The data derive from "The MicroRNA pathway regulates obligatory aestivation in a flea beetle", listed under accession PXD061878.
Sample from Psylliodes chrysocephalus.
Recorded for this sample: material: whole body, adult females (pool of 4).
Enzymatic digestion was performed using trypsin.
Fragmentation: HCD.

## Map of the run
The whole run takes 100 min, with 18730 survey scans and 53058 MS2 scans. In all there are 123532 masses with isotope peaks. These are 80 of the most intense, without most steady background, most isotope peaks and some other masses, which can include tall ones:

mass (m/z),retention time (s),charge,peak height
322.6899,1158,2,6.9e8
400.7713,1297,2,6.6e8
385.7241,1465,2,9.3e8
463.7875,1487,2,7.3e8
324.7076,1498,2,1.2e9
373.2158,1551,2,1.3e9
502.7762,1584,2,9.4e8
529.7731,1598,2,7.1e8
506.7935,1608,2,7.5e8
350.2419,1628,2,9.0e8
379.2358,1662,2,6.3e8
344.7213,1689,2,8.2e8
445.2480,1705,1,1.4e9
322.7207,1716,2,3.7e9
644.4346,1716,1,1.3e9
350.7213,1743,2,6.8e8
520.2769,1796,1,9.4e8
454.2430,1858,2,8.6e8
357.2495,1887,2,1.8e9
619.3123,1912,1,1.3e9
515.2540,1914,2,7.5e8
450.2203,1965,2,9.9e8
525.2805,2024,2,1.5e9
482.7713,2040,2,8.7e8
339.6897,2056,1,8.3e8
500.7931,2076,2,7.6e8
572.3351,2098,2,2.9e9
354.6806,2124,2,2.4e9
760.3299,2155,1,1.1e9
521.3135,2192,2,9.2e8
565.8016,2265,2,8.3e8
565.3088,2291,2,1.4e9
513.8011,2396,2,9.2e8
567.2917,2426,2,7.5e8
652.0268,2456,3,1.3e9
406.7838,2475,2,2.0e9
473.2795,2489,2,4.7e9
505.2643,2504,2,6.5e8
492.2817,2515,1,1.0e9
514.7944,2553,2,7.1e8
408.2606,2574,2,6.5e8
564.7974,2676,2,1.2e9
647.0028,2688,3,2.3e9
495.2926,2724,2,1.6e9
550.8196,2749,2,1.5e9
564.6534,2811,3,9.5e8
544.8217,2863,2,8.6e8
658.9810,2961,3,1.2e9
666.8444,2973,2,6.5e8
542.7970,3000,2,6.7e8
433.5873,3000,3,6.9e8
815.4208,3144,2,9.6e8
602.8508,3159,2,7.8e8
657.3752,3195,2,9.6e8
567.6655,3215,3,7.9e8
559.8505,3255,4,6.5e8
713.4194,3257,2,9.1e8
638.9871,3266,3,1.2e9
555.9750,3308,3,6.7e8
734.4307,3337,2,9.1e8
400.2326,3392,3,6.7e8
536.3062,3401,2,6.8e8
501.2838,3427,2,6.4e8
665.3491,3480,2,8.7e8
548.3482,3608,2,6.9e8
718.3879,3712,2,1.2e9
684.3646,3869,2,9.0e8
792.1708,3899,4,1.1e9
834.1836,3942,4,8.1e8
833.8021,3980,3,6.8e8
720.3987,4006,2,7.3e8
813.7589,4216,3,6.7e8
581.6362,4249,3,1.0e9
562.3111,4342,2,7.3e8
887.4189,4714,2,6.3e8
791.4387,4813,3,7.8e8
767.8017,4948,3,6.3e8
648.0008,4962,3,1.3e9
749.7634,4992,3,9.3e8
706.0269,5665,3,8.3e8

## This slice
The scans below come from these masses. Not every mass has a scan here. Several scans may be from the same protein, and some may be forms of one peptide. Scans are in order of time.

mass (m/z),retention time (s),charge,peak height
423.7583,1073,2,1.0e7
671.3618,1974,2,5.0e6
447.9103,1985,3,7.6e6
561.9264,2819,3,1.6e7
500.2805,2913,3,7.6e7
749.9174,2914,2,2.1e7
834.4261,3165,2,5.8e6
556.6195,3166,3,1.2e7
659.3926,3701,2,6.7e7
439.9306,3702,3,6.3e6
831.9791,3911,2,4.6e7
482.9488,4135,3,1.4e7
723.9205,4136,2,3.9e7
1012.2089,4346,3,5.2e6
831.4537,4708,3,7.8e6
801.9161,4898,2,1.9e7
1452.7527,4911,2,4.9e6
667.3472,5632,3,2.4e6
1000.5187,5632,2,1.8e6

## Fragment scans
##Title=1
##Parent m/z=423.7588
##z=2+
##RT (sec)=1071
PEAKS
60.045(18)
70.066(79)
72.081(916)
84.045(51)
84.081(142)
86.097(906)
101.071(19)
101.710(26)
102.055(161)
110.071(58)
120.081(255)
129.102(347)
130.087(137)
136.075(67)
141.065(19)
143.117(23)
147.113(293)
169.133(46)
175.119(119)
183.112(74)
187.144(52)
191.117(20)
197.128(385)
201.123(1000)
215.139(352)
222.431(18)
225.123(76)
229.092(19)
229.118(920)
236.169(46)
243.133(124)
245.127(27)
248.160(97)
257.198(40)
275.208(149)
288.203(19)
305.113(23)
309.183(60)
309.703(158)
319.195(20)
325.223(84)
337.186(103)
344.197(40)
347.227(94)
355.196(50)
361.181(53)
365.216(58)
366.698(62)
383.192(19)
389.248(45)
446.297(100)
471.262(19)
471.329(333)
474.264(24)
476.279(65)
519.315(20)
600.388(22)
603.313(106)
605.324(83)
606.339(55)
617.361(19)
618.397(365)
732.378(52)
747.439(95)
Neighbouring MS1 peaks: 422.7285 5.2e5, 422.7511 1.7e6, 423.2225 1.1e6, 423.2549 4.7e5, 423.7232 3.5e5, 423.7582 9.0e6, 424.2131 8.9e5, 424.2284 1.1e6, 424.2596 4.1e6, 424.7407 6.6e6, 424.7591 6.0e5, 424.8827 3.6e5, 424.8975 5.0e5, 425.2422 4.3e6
ID: VEFPVKK
Reliability: 95%
Other possibilities: none close
Annotated peaks: y1 147.11; y2 275.21; y4 471.33; y4++ 236.17; y5 618.40; y5++ 309.70; y6 747.44; b2 229.12; y1-H2O 129.10; y1-NH3 130.09; y2-H2O 257.20; y6-H2O++ 365.22; a2 201.12; internal PV-CO 169.13; internal PV 197.13; internal FP 245.13; internal PVK 325.22; internal FPV 344.20; immonium P 70.07; immonium V 72.08; immonium E-H2O 84.05; immonium K-NH3 84.08; immonium E 102.06; immonium F 120.08

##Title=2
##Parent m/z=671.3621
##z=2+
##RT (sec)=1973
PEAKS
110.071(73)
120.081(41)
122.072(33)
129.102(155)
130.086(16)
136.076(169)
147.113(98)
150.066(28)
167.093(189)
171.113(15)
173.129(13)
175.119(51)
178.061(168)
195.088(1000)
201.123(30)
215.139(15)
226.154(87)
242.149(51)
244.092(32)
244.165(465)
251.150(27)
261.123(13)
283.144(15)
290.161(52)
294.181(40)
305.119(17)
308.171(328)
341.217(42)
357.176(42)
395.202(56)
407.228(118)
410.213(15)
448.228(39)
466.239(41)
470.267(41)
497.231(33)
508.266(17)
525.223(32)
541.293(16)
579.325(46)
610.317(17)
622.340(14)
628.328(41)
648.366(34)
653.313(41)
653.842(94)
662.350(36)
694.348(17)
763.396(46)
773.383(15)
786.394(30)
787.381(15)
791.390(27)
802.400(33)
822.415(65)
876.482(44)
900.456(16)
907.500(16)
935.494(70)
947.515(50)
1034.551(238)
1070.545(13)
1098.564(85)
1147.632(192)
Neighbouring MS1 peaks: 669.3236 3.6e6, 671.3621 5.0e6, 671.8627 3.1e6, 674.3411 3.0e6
ID: GHLSAIDQLYPK
Reliability: 99%
Other possibilities: none close
Annotated peaks: y1 147.11; y2 244.17; y3 407.23; y5 648.37; y6 763.40; y7 876.48; y8 947.52; y9 1034.55; y10 1147.63; b2 195.09; b3 308.17; b4 395.20; b5 466.24; b6 579.33; b7 694.35; b8 822.42; b9 935.49; b10 1098.56; y1-H2O 129.10; y1-NH3 130.09; y2-H2O 226.15; b5-H2O 448.23; a2 167.09; a9 907.50; prec-H2O++ 662.35; internal LS-CO 173.13; internal LS 201.12; internal QL 242.15; internal DQ 244.09; internal HL 251.15; internal YP 261.12; internal IDQ 357.18; immonium H 110.07; immonium Y 136.08

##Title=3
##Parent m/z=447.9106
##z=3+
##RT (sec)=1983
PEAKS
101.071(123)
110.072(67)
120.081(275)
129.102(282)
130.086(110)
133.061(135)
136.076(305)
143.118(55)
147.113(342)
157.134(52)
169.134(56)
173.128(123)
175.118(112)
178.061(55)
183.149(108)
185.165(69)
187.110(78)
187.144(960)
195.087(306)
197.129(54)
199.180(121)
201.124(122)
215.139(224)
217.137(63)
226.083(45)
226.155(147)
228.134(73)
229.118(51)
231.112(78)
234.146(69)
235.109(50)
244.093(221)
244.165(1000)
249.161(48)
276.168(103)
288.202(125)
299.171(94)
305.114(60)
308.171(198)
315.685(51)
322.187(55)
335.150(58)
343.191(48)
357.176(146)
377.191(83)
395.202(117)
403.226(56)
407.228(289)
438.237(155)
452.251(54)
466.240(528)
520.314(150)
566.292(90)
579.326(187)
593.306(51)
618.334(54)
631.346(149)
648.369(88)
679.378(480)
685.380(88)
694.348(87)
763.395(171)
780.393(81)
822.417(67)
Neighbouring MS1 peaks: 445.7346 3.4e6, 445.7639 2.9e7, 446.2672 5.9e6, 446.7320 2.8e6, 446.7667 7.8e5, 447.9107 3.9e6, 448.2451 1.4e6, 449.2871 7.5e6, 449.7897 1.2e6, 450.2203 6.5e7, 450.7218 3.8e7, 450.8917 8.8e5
Same neutral mass as scan 2, in a different charge state and at about the same time. Recurring here: that scan's b6, b7, b8, y1, y2, y3, y5 and y6.
ID: GHLSAIDQLYPK
Reliability: 99%
Other possibilities: none close
Annotated peaks: y1 147.11; y2 244.17; y3 407.23; y4 520.31; y5 648.37; y6 763.40; b2 195.09; b3 308.17; b4 395.20; b5 466.24; b6 579.33; b7 694.35; b8 822.42; y1-H2O 129.10; y1-NH3 130.09; y2-H2O 226.16; y5-NH3 631.35; b4-H2O 377.19; internal LS-CO 173.13; internal LS 201.12; internal ID 229.12; internal DQ 244.09; internal IDQ 357.18; immonium Q 101.07; immonium H 110.07; immonium Y 136.08

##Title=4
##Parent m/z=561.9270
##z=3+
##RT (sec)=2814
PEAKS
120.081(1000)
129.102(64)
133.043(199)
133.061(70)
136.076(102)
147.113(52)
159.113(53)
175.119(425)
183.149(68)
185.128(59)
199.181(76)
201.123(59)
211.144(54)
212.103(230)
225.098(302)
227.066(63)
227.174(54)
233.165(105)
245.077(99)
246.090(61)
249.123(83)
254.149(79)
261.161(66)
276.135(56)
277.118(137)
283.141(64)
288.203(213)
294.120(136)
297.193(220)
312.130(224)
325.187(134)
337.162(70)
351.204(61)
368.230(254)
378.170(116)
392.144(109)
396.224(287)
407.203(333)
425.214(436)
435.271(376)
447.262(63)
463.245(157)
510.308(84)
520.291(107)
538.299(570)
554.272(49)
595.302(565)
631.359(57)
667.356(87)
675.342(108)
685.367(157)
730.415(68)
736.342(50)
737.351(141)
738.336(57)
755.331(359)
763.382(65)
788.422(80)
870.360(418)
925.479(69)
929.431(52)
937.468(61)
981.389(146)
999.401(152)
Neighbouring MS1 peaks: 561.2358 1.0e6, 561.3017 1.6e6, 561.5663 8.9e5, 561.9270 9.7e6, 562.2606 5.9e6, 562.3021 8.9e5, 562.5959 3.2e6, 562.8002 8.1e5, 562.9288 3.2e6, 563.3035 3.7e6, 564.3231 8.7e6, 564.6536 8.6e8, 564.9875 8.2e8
ID: SHSIIFEDC[Carbamidomethyl]C[Carbamidomethyl]FLR
Reliability: 99%
Other possibilities: none close
Annotated peaks: y1 175.12; y2 288.20; y3 435.27; y4 595.30; y5 755.33; y5++ 378.17; y6 870.36; y7 999.40; b2 225.10; b3 312.13; b4 425.21; b5 538.30; b6 685.37; b8 929.43; y7-H2O 981.39; b3-H2O 294.12; b4-H2O 407.20; b5-H2O 520.29; b6-H2O 667.36; internal II-CO 199.18; internal SI 201.12; internal ED-H2O 227.07; internal II 227.17; internal IF-CO 233.17; internal ED 245.08; internal FE-CO 249.12; internal IF 261.16; internal FE 277.12; internal FED 392.14; immonium F 120.08; immonium C(cam) 133.04

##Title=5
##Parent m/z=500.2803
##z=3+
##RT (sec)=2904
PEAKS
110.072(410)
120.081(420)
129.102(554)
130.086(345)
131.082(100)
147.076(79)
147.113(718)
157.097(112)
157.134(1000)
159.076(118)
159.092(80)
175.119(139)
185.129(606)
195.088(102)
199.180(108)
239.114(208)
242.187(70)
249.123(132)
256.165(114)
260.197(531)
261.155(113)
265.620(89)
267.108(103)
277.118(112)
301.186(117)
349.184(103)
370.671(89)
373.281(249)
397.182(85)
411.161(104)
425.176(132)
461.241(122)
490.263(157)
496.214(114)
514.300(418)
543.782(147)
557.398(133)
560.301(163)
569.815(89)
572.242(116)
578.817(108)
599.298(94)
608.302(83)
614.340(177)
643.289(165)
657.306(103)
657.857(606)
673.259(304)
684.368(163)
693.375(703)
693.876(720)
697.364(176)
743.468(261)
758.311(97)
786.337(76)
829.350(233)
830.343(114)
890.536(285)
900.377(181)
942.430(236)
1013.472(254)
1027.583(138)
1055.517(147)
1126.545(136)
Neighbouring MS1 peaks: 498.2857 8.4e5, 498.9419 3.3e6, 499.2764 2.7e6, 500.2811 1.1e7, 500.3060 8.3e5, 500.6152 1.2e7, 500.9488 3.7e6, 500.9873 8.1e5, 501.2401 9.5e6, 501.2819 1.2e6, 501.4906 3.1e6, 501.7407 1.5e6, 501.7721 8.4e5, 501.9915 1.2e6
ID: IASAEHFADAILLK
Reliability: 99%
Other possibilities: none close
Annotated peaks: y1 147.11; y2 260.20; y3 373.28; y5 557.40; y7 743.47; y8 890.54; y9 1027.58; y9++ 514.30; y10++ 578.82; y11++ 614.34; y12++ 657.86; y13++ 693.38; b2 185.13; b9 942.43; b10 1013.47; b11 1126.55; y1-H2O 129.10; y1-NH3 130.09; y2-H2O 242.19; y10-H2O++ 569.82; y13-H2O++ 684.37; a2 157.13; internal AS-CO 131.08; internal AS 159.08; internal EH 267.11; internal SAEH 425.18; immonium H 110.07; immonium F 120.08; y13++ isotope 693.88
Likely interfering peptide: THGDFDLEFEIHGLENK, 4+, precursor 500.99. Ions: b2 239.11; y2 261.16; b4 411.16; y5 560.30; b6 673.26; y6 697.36; b7 786.34

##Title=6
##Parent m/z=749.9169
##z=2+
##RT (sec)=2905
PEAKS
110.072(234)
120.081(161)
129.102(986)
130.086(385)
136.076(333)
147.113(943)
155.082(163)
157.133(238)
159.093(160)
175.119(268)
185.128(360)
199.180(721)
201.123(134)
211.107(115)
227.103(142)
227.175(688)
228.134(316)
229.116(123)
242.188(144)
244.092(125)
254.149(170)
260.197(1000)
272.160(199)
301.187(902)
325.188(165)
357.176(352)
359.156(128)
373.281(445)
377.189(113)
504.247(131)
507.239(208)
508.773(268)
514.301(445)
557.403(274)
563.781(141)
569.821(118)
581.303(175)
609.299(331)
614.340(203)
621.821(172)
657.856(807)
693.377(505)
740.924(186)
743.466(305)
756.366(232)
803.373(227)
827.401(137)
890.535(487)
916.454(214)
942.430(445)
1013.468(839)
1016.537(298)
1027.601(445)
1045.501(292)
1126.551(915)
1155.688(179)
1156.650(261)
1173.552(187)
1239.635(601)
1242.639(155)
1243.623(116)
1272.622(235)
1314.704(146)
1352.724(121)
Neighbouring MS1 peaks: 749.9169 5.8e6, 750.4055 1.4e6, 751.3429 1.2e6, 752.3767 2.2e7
The same neutral mass as scan 5, at another charge and at about the same time. Shared peaks include scan 5's y5, y7, y8, y9, y9++, y11++, y12++ and y13++.
ID: IASAEHFADAILLK
Reliability: 99%
Other possibilities: none close
Annotated peaks: y1 147.11; y2 260.20; y3 373.28; y5 557.40; y7 743.47; y8 890.54; y9 1027.60; y9++ 514.30; y11++ 614.34; y12 1314.70; y12++ 657.86; y13++ 693.38; b2 185.13; b3 272.16; b6 609.30; b7 756.37; b8 827.40; b9 942.43; b10 1013.47; b10++ 507.24; b11 1126.55; b11++ 563.78; b12 1239.64; b13 1352.72; y1-H2O 129.10; y1-NH3 130.09; y2-H2O 242.19; y10-H2O++ 569.82; b3-H2O 254.15; b4-H2O 325.19; a2 157.13; a6 581.30; internal IL-CO 199.18; internal IL 227.18; internal ASAE 359.16; immonium H 110.07; immonium F 120.08

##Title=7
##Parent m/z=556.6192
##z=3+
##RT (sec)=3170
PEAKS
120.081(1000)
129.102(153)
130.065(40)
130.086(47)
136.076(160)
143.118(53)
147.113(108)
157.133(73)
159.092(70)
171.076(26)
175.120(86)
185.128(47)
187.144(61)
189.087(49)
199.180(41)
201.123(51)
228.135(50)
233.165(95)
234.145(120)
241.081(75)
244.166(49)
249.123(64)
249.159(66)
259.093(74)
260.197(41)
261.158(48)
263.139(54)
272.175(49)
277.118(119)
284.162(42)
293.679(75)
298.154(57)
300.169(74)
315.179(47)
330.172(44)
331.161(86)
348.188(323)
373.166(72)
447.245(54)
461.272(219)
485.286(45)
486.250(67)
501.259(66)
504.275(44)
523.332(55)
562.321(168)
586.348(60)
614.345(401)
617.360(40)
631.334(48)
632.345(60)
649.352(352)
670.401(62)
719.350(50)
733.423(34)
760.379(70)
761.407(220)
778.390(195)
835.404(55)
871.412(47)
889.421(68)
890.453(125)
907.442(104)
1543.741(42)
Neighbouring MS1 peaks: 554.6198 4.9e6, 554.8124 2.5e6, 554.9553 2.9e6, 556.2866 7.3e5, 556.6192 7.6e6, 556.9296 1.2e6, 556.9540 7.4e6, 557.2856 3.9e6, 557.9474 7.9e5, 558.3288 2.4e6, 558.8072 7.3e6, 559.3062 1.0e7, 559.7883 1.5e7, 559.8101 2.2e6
ID: KWWLFEESTINSK
Reliability: 99%
Other possibilities: none close
Annotated peaks: y1 147.11; y2 234.15; y3 348.19; y4 461.27; y5 562.32; y6 649.35; y7 778.39; y8 907.44; b2 315.18; b3 501.26; b4 614.35; b5 761.41; b6 890.45; y1-H2O 129.10; y1-NH3 130.09; y3-NH3 331.16; y6-H2O 631.33; y7-H2O 760.38; y8-H2O 889.42; b2-NH3 298.15; a4 586.35; a5 733.42; internal ST-H2O 171.08; internal ST 189.09; internal IN 228.14; internal LF-CO 233.17; internal EE-H2O 241.08; internal FE-CO 249.12; internal EE 259.09; internal LF 261.16; internal WL-CO 272.18; internal FE 277.12; internal WL 300.17; internal WW 373.17; internal WWL 486.25; immonium F 120.08; immonium W 159.09

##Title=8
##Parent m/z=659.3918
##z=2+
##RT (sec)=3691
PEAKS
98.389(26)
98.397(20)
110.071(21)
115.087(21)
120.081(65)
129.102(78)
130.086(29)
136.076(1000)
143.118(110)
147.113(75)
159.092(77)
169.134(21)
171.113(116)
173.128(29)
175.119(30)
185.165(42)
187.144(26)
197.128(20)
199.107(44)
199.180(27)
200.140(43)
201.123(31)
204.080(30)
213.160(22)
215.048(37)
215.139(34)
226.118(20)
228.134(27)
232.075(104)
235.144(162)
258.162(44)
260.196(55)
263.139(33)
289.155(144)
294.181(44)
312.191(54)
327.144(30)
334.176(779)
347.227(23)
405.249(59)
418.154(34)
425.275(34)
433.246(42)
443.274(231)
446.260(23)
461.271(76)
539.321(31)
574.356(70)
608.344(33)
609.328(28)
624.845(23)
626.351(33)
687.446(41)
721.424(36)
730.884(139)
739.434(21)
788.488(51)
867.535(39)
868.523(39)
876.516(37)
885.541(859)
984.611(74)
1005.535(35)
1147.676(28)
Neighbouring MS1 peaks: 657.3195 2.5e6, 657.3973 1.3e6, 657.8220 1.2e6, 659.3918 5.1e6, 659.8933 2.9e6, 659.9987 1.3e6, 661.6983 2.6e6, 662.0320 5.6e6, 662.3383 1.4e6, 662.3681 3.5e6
ID: GLYVPTIINSIK
Reliability: 99%
Other possibilities: none close
Annotated peaks: y1 147.11; y2 260.20; y3 347.23; y4 461.27; y5 574.36; y6 687.45; y7 788.49; y8 885.54; y8++ 443.27; y9 984.61; y10 1147.68; b2 171.11; b3 334.18; b4 433.25; y1-H2O 129.10; y1-NH3 130.09; y8-H2O 867.54; a2 143.12; a4 405.25; internal VP-CO 169.13; internal SI-CO 173.13; internal TI-CO 187.14; internal VP 197.13; internal PT 199.11; internal IN-CO 200.14; internal SI 201.12; internal TI 215.14; internal IN 228.13; internal YV-CO 235.14; internal YV 263.14; internal PTI-H2O 294.18; internal PTI 312.19; internal PTII 425.28; internal PTIIN 539.32; internal PTIINS 626.35; immonium Y 136.08

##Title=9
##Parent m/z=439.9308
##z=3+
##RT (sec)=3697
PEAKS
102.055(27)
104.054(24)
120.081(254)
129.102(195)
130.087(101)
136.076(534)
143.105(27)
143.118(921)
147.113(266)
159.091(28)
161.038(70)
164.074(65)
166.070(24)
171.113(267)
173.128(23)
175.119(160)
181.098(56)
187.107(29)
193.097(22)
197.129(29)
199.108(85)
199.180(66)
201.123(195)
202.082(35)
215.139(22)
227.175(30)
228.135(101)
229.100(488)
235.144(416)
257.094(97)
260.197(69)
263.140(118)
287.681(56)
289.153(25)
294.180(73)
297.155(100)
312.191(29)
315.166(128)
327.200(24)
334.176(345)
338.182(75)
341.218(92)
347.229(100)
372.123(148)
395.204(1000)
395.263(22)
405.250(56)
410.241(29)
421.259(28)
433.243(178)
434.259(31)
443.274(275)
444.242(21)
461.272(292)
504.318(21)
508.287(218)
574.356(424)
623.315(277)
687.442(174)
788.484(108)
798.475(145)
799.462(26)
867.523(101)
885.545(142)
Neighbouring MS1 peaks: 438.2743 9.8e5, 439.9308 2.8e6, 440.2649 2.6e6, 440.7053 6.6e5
Same neutral mass as scan 8, at another charge and at about the same time. Recurring here: scan 8's y2, y3, y4, y5, y6, y7, y8 and y8++.
ID: GLYVPTIINSIK
Reliability: 99%
Other possibilities: none close
Annotated peaks: y1 147.11; y2 260.20; y3 347.23; y4 461.27; y5 574.36; y5++ 287.68; y6 687.44; y7 788.48; y8 885.55; y8++ 443.27; b2 171.11; b3 334.18; b4 433.24; y1-H2O 129.10; y1-NH3 130.09; y4-NH3 444.24; y8-H2O 867.52; a2 143.12; a4 405.25; prec-NH3+++ 434.26; internal SI-CO 173.13; internal PT-H2O 181.10; internal VP 197.13; internal PT 199.11; internal II-CO 199.18; internal SI 201.12; internal NS 202.08; internal TI 215.14; internal II 227.18; internal IN 228.14; internal YV-CO 235.14; internal YV 263.14; internal PTI-H2O 294.18; internal INS-H2O 297.16; internal PTI 312.19; internal INS 315.17; internal IIN 341.22; immonium Y 136.08

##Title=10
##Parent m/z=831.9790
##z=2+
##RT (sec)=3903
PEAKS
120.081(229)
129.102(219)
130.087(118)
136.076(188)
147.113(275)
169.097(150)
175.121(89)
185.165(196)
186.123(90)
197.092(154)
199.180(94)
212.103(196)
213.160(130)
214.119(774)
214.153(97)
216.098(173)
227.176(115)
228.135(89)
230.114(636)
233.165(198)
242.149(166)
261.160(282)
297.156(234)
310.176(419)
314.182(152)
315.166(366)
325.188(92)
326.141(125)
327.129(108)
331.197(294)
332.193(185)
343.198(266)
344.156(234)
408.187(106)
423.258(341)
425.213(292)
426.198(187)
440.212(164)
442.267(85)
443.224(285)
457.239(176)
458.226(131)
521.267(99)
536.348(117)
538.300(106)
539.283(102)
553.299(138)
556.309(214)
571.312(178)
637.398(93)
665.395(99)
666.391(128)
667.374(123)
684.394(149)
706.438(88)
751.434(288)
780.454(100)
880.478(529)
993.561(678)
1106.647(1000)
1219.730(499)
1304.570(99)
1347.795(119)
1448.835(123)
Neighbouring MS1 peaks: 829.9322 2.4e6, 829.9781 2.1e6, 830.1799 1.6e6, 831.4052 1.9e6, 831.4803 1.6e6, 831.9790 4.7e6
ID: VNTQILLENTLLYK isolated at M+1
Reliability: 99%
Other possibilities: none close
Annotated peaks: y1 147.11; y2 310.18; y3 423.26; y4 536.35; y5 637.40; y6 751.43; y7 880.48; y8 993.56; y9 1106.65; y10 1219.73; y11 1347.80; y12 1448.84; b2 214.12; b3 315.17; b4 443.22; b5 556.31; y1-H2O 129.10; y1-NH3 130.09; y11-H2O++ 665.40; b2-NH3 197.09; b3-H2O 297.16; b4-H2O 425.21; b4-NH3 426.20; b5-H2O 538.30; b5-NH3 539.28; a2 186.12; internal IL-CO 199.18; internal TQ-H2O 212.10; internal QI-CO 214.15; internal NT 216.10; internal IL 227.18; internal TQ 230.11; internal QI 242.15; internal TQI-H2O 325.19; internal TQI 343.20; internal NTQ 344.16; internal NTLL 442.27; internal NTQI 457.24; internal LENT 458.23; immonium Y 136.08

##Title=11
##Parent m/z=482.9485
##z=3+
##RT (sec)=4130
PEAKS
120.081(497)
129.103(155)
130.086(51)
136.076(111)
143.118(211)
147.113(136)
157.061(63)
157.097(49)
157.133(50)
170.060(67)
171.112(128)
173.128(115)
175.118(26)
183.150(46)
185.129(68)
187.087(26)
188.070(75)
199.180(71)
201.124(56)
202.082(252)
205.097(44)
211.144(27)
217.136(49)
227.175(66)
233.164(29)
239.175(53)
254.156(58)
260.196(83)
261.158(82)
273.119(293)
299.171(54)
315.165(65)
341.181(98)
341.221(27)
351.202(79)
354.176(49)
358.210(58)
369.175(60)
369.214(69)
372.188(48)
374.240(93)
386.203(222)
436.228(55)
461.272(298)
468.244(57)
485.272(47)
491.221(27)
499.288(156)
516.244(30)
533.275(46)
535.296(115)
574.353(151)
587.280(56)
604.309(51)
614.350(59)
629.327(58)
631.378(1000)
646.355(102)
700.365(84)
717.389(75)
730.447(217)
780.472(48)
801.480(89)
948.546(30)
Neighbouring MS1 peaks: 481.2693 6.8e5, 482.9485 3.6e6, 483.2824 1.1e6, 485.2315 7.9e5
ID: SNALIFAVGLSNLK
Reliability: 99%
Other possibilities: none close
Annotated peaks: y1 147.11; y2 260.20; y3 374.24; y4 461.27; y5 574.35; y6 631.38; y7 730.45; y8 801.48; y9 948.55; b2 202.08; b3 273.12; b4 386.20; b5 499.29; b6 646.36; b7 717.39; y1-H2O 129.10; y1-NH3 130.09; y6-NH3 614.35; b4-NH3 369.18; b6-NH3 629.33; b7-NH3 700.37; a4 358.21; internal AV-CO 143.12; internal VG 157.10; internal AL-CO 157.13; internal AV 171.11; internal LS-CO 173.13; internal AL 185.13; internal LI-CO 199.18; internal LS 201.12; internal LI 227.18; internal IF-CO 233.16; internal IF 261.16; internal NAL 299.17; internal LSN 315.17; internal AVGL 341.22; internal GLSN 372.19; immonium F 120.08

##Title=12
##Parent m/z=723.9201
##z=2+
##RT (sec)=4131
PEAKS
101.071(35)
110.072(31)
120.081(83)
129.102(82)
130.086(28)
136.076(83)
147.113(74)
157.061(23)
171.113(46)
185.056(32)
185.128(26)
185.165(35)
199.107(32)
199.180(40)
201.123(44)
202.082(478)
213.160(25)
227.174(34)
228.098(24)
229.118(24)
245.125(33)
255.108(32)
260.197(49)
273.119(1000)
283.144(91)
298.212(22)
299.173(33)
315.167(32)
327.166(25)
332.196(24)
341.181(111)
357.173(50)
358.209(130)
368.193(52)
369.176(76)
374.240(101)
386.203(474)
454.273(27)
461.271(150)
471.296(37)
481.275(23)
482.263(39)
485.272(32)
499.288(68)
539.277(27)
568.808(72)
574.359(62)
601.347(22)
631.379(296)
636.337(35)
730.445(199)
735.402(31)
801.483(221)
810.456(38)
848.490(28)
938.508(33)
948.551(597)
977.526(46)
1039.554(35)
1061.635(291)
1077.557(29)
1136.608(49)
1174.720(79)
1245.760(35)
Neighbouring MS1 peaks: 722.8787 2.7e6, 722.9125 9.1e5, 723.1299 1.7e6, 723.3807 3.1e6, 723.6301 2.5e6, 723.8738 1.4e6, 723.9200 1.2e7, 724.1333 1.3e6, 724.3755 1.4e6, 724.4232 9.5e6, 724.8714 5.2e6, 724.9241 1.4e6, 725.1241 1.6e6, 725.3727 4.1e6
Same neutral mass as scan 11, at another charge and at about the same time. Recurring here: that scan's y2, y3, y4, y5, y6, y7, y8 and y9.
ID: SNALIFAVGLSNLK
Reliability: 99%
Other possibilities: none close
Annotated peaks: y1 147.11; y2 260.20; y3 374.24; y4 461.27; y5 574.36; y6 631.38; y7 730.45; y8 801.48; y9 948.55; y10 1061.64; y11 1174.72; y12 1245.76; b2 202.08; b3 273.12; b4 386.20; b5 499.29; y1-H2O 129.10; y1-NH3 130.09; b2-NH3 185.06; b3-H2O 255.11; b4-H2O 368.19; b4-NH3 369.18; b5-H2O 481.28; b5-NH3 482.26; a3 245.13; a4 358.21; a5 471.30; internal AV 171.11; internal AL 185.13; internal LI-CO 199.18; internal LS 201.12; internal LI 227.17; internal ALI 298.21; internal NAL 299.17; internal LSN 315.17; internal IFA 332.20; immonium F 120.08

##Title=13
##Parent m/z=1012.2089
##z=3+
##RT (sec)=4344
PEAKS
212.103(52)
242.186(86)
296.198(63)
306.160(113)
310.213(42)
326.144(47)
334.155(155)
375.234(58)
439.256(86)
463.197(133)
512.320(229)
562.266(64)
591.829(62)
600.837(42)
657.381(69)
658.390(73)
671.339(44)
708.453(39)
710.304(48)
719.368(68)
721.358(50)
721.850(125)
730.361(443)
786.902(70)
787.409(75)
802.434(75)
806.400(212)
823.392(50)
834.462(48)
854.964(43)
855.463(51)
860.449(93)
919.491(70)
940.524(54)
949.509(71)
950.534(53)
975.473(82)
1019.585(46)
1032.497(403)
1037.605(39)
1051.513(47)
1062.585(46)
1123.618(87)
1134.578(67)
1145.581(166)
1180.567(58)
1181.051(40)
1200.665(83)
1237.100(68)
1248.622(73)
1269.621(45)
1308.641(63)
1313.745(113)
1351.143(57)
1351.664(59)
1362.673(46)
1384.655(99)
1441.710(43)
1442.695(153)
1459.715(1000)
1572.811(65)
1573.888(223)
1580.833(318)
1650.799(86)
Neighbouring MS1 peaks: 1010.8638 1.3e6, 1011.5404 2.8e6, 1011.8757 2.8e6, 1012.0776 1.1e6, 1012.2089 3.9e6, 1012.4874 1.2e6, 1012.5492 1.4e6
ID: KNLGVPVLESYLFIPNNTNLSSQESIR isolated at M+2
Reliability: 99%
Other possibilities: none close
Annotated peaks: y3 375.23; y6 719.37; y7 806.40; y8 919.49; y10 1134.58; y11 1248.62; y12 1362.67; y13 1459.72; y13++ 730.36; y14 1572.81; y14++ 786.90; y15++ 860.45; b5 512.32; b7 708.45; b10 1037.61; b11 1200.67; b11++ 600.84; b12 1313.75; b12++ 657.38; b14 1573.89; y13-H2O 1441.71; y13-NH3 1442.70; y13-H2O++ 721.36; y13-NH3++ 721.85; b10-H2O 1019.59; b11-H2O++ 591.83; internal PN 212.10; internal VPV 296.20; internal PVL 310.21; internal PNN 326.14; internal PVLE 439.26; y14++ isotope 787.41

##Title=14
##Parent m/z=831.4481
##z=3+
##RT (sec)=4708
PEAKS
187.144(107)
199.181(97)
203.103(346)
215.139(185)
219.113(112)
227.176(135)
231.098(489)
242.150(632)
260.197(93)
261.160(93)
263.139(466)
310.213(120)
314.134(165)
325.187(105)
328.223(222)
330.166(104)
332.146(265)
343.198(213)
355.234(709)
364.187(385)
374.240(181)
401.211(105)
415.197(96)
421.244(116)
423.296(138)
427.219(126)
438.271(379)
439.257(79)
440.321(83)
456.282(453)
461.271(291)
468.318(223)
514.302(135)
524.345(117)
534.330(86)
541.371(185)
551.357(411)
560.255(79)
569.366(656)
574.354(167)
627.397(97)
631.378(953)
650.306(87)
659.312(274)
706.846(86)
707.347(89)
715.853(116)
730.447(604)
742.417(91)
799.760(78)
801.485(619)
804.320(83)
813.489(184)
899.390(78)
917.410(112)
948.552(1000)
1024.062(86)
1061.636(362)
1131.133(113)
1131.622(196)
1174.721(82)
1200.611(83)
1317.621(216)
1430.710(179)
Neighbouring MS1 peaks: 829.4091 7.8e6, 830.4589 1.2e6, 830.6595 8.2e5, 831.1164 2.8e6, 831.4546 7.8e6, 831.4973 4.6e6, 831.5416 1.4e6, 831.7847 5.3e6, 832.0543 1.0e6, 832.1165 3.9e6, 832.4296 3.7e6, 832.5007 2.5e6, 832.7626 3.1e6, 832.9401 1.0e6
ID: TETLDEDLKSNALIFAVGLSNLK isolated at M+1
Reliability: 99%
Other possibilities: none close
Annotated peaks: y2 260.20; y3 374.24; y4 461.27; y5 574.35; y6 631.38; y7 730.45; y8 801.49; y9 948.55; y10 1061.64; y11 1174.72; y19++ 1024.06; y21++ 1131.13; b2 231.10; b3 332.15; b5 560.26; b7 804.32; b8 917.41; b12 1317.62; b12++ 659.31; b13 1430.71; b13++ 715.85; b3-H2O 314.13; b4-H2O 427.22; b8-H2O 899.39; b12-H2O++ 650.31; b13-H2O++ 706.85; b13-NH3++ 707.35; a2 203.10; internal TL-CO 187.14; internal LI-CO 199.18; internal TL 215.14; internal FA 219.11; internal LI 227.18; internal IF 261.16; internal TLD 330.17; internal KSNA 401.21

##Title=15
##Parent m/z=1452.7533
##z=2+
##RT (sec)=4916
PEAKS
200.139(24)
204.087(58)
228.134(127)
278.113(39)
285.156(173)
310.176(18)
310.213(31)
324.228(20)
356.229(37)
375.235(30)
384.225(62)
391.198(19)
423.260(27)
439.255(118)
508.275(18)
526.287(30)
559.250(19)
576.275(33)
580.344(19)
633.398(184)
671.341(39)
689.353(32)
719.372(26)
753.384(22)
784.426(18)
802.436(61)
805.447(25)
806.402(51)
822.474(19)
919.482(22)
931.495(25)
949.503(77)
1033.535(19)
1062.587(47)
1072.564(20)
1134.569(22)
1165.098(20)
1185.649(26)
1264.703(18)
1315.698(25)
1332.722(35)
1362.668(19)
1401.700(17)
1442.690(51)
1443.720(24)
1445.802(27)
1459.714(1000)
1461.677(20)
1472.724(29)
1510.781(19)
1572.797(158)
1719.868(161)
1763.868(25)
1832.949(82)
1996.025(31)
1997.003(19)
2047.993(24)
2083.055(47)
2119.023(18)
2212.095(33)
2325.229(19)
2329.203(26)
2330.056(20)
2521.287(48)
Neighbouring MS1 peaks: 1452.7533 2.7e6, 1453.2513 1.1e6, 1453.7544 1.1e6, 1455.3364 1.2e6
ID: NLGVPVLESYLFIPNNTNLSSQESIR
Reliability: 99%
Other possibilities: none close
Annotated peaks: y3 375.24; y6 719.37; y7 806.40; y8 919.48; y9 1033.54; y10 1134.57; y12 1362.67; y13 1459.71; y14 1572.80; y15 1719.87; y16 1832.95; y17 1996.03; y18 2083.06; y19 2212.10; y22 2521.29; b2 228.13; b3 285.16; b4 384.23; b6 580.34; b8 822.47; b10 1072.56; b11 1185.65; b12 1332.72; b13 1445.80; y13-NH3 1442.69; b8-NH3 805.45; b12-NH3 1315.70; a2 200.14; a4 356.23; internal PVL 310.21; internal PVLE 439.26; internal PVLES 526.29; internal PVLESY 689.35

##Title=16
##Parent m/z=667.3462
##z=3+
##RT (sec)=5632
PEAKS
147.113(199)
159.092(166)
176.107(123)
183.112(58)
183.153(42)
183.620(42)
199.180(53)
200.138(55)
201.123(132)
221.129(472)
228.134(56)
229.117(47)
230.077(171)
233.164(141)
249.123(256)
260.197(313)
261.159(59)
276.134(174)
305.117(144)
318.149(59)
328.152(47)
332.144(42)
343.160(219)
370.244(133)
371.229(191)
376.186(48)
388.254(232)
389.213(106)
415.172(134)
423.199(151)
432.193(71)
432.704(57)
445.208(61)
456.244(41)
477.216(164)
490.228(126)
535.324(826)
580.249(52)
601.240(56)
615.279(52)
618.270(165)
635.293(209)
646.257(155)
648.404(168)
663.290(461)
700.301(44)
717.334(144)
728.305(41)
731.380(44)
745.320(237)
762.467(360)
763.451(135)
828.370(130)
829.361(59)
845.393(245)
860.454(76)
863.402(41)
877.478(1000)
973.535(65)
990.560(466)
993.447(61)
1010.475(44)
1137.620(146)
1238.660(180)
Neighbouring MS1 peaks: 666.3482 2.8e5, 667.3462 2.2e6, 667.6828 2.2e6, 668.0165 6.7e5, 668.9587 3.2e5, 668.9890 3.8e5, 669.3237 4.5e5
ID: FTNNWVTFLDNLFQLK
Reliability: 99%
Other possibilities: none close
Annotated peaks: y1 147.11; y2 260.20; y3 388.25; y4 535.32; y5 648.40; y7 877.48; y8 990.56; y9 1137.62; y10 1238.66; b2 249.12; b4 477.22; b5 663.29; b7 863.40; b8 1010.48; y3-H2O 370.24; y3-NH3 371.23; y7-NH3 860.45; y8-NH3 973.54; b5-NH3 646.26; b6-NH3 745.32; b7-H2O 845.39; b8-NH3 993.45; a2 221.13; a5 635.29; internal VT-H2O 183.11; internal NL-CO 200.14; internal VT 201.12; internal NL 228.13; internal LD 229.12; internal DN 230.08; internal FL-CO 233.16; internal FL 261.16; internal FQ 276.13; internal LDN 343.16; internal FLD 376.19; internal NNW 415.17; internal LDNL 456.24; internal FLDN 490.23; immonium W 159.09

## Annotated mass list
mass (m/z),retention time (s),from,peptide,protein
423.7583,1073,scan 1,VEFPVKK,Uncharacterized protein (A0A9P0CR35)
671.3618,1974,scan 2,GHLSAIDQLYPK,Uncharacterized protein (A0A9P0CR35)
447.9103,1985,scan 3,GHLSAIDQLYPK,Uncharacterized protein (A0A9P0CR35)
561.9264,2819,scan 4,SHSIIFEDC[Carbamidomethyl]C[Carbamidomethyl]FLR,Uncharacterized protein (A0A9P0CR35)
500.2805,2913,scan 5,IASAEHFADAILLK,Uncharacterized protein (A0A9P0CR35)
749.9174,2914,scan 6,IASAEHFADAILLK,Uncharacterized protein (A0A9P0CR35)
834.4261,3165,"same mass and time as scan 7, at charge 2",KWWLFEESTINSK,Uncharacterized protein (A0A9P0CR35)
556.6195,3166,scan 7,KWWLFEESTINSK,Uncharacterized protein (A0A9P0CR35)
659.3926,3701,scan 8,GLYVPTIINSIK,Uncharacterized protein (A0A9P0CR35)
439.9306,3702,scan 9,GLYVPTIINSIK,Uncharacterized protein (A0A9P0CR35)
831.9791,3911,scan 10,VNTQILLENTLLYK isolated at M+1,Uncharacterized protein (A0A9P0CR35)
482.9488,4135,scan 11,SNALIFAVGLSNLK,Uncharacterized protein (A0A9P0CR35)
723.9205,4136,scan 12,SNALIFAVGLSNLK,Uncharacterized protein (A0A9P0CR35)
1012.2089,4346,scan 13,KNLGVPVLESYLFIPNNTNLSSQESIR isolated at M+2,Uncharacterized protein (A0A9P0CR35)
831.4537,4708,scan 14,TETLDEDLKSNALIFAVGLSNLK isolated at M+1,Uncharacterized protein (A0A9P0CR35)
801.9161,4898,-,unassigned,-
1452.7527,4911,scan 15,NLGVPVLESYLFIPNNTNLSSQESIR,Uncharacterized protein (A0A9P0CR35)
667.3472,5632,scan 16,FTNNWVTFLDNLFQLK,Uncharacterized protein (A0A9P0CR35)
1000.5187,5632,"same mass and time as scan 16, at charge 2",FTNNWVTFLDNLFQLK,Uncharacterized protein (A0A9P0CR35)

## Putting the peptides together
- Scans 1, 2, 3, 4, 5, 6, 7, 8, 9, 10, 11, 12, 13, 14, 15 and 16: 12 peptides of Uncharacterized protein (PSYICH_LOCUS4384, A0A9P0CR35). These scans cover residues 686-722, 755-773, 789-801, 849-861, 957-972, 980-991 and 1043-1083 of its 2276 residues.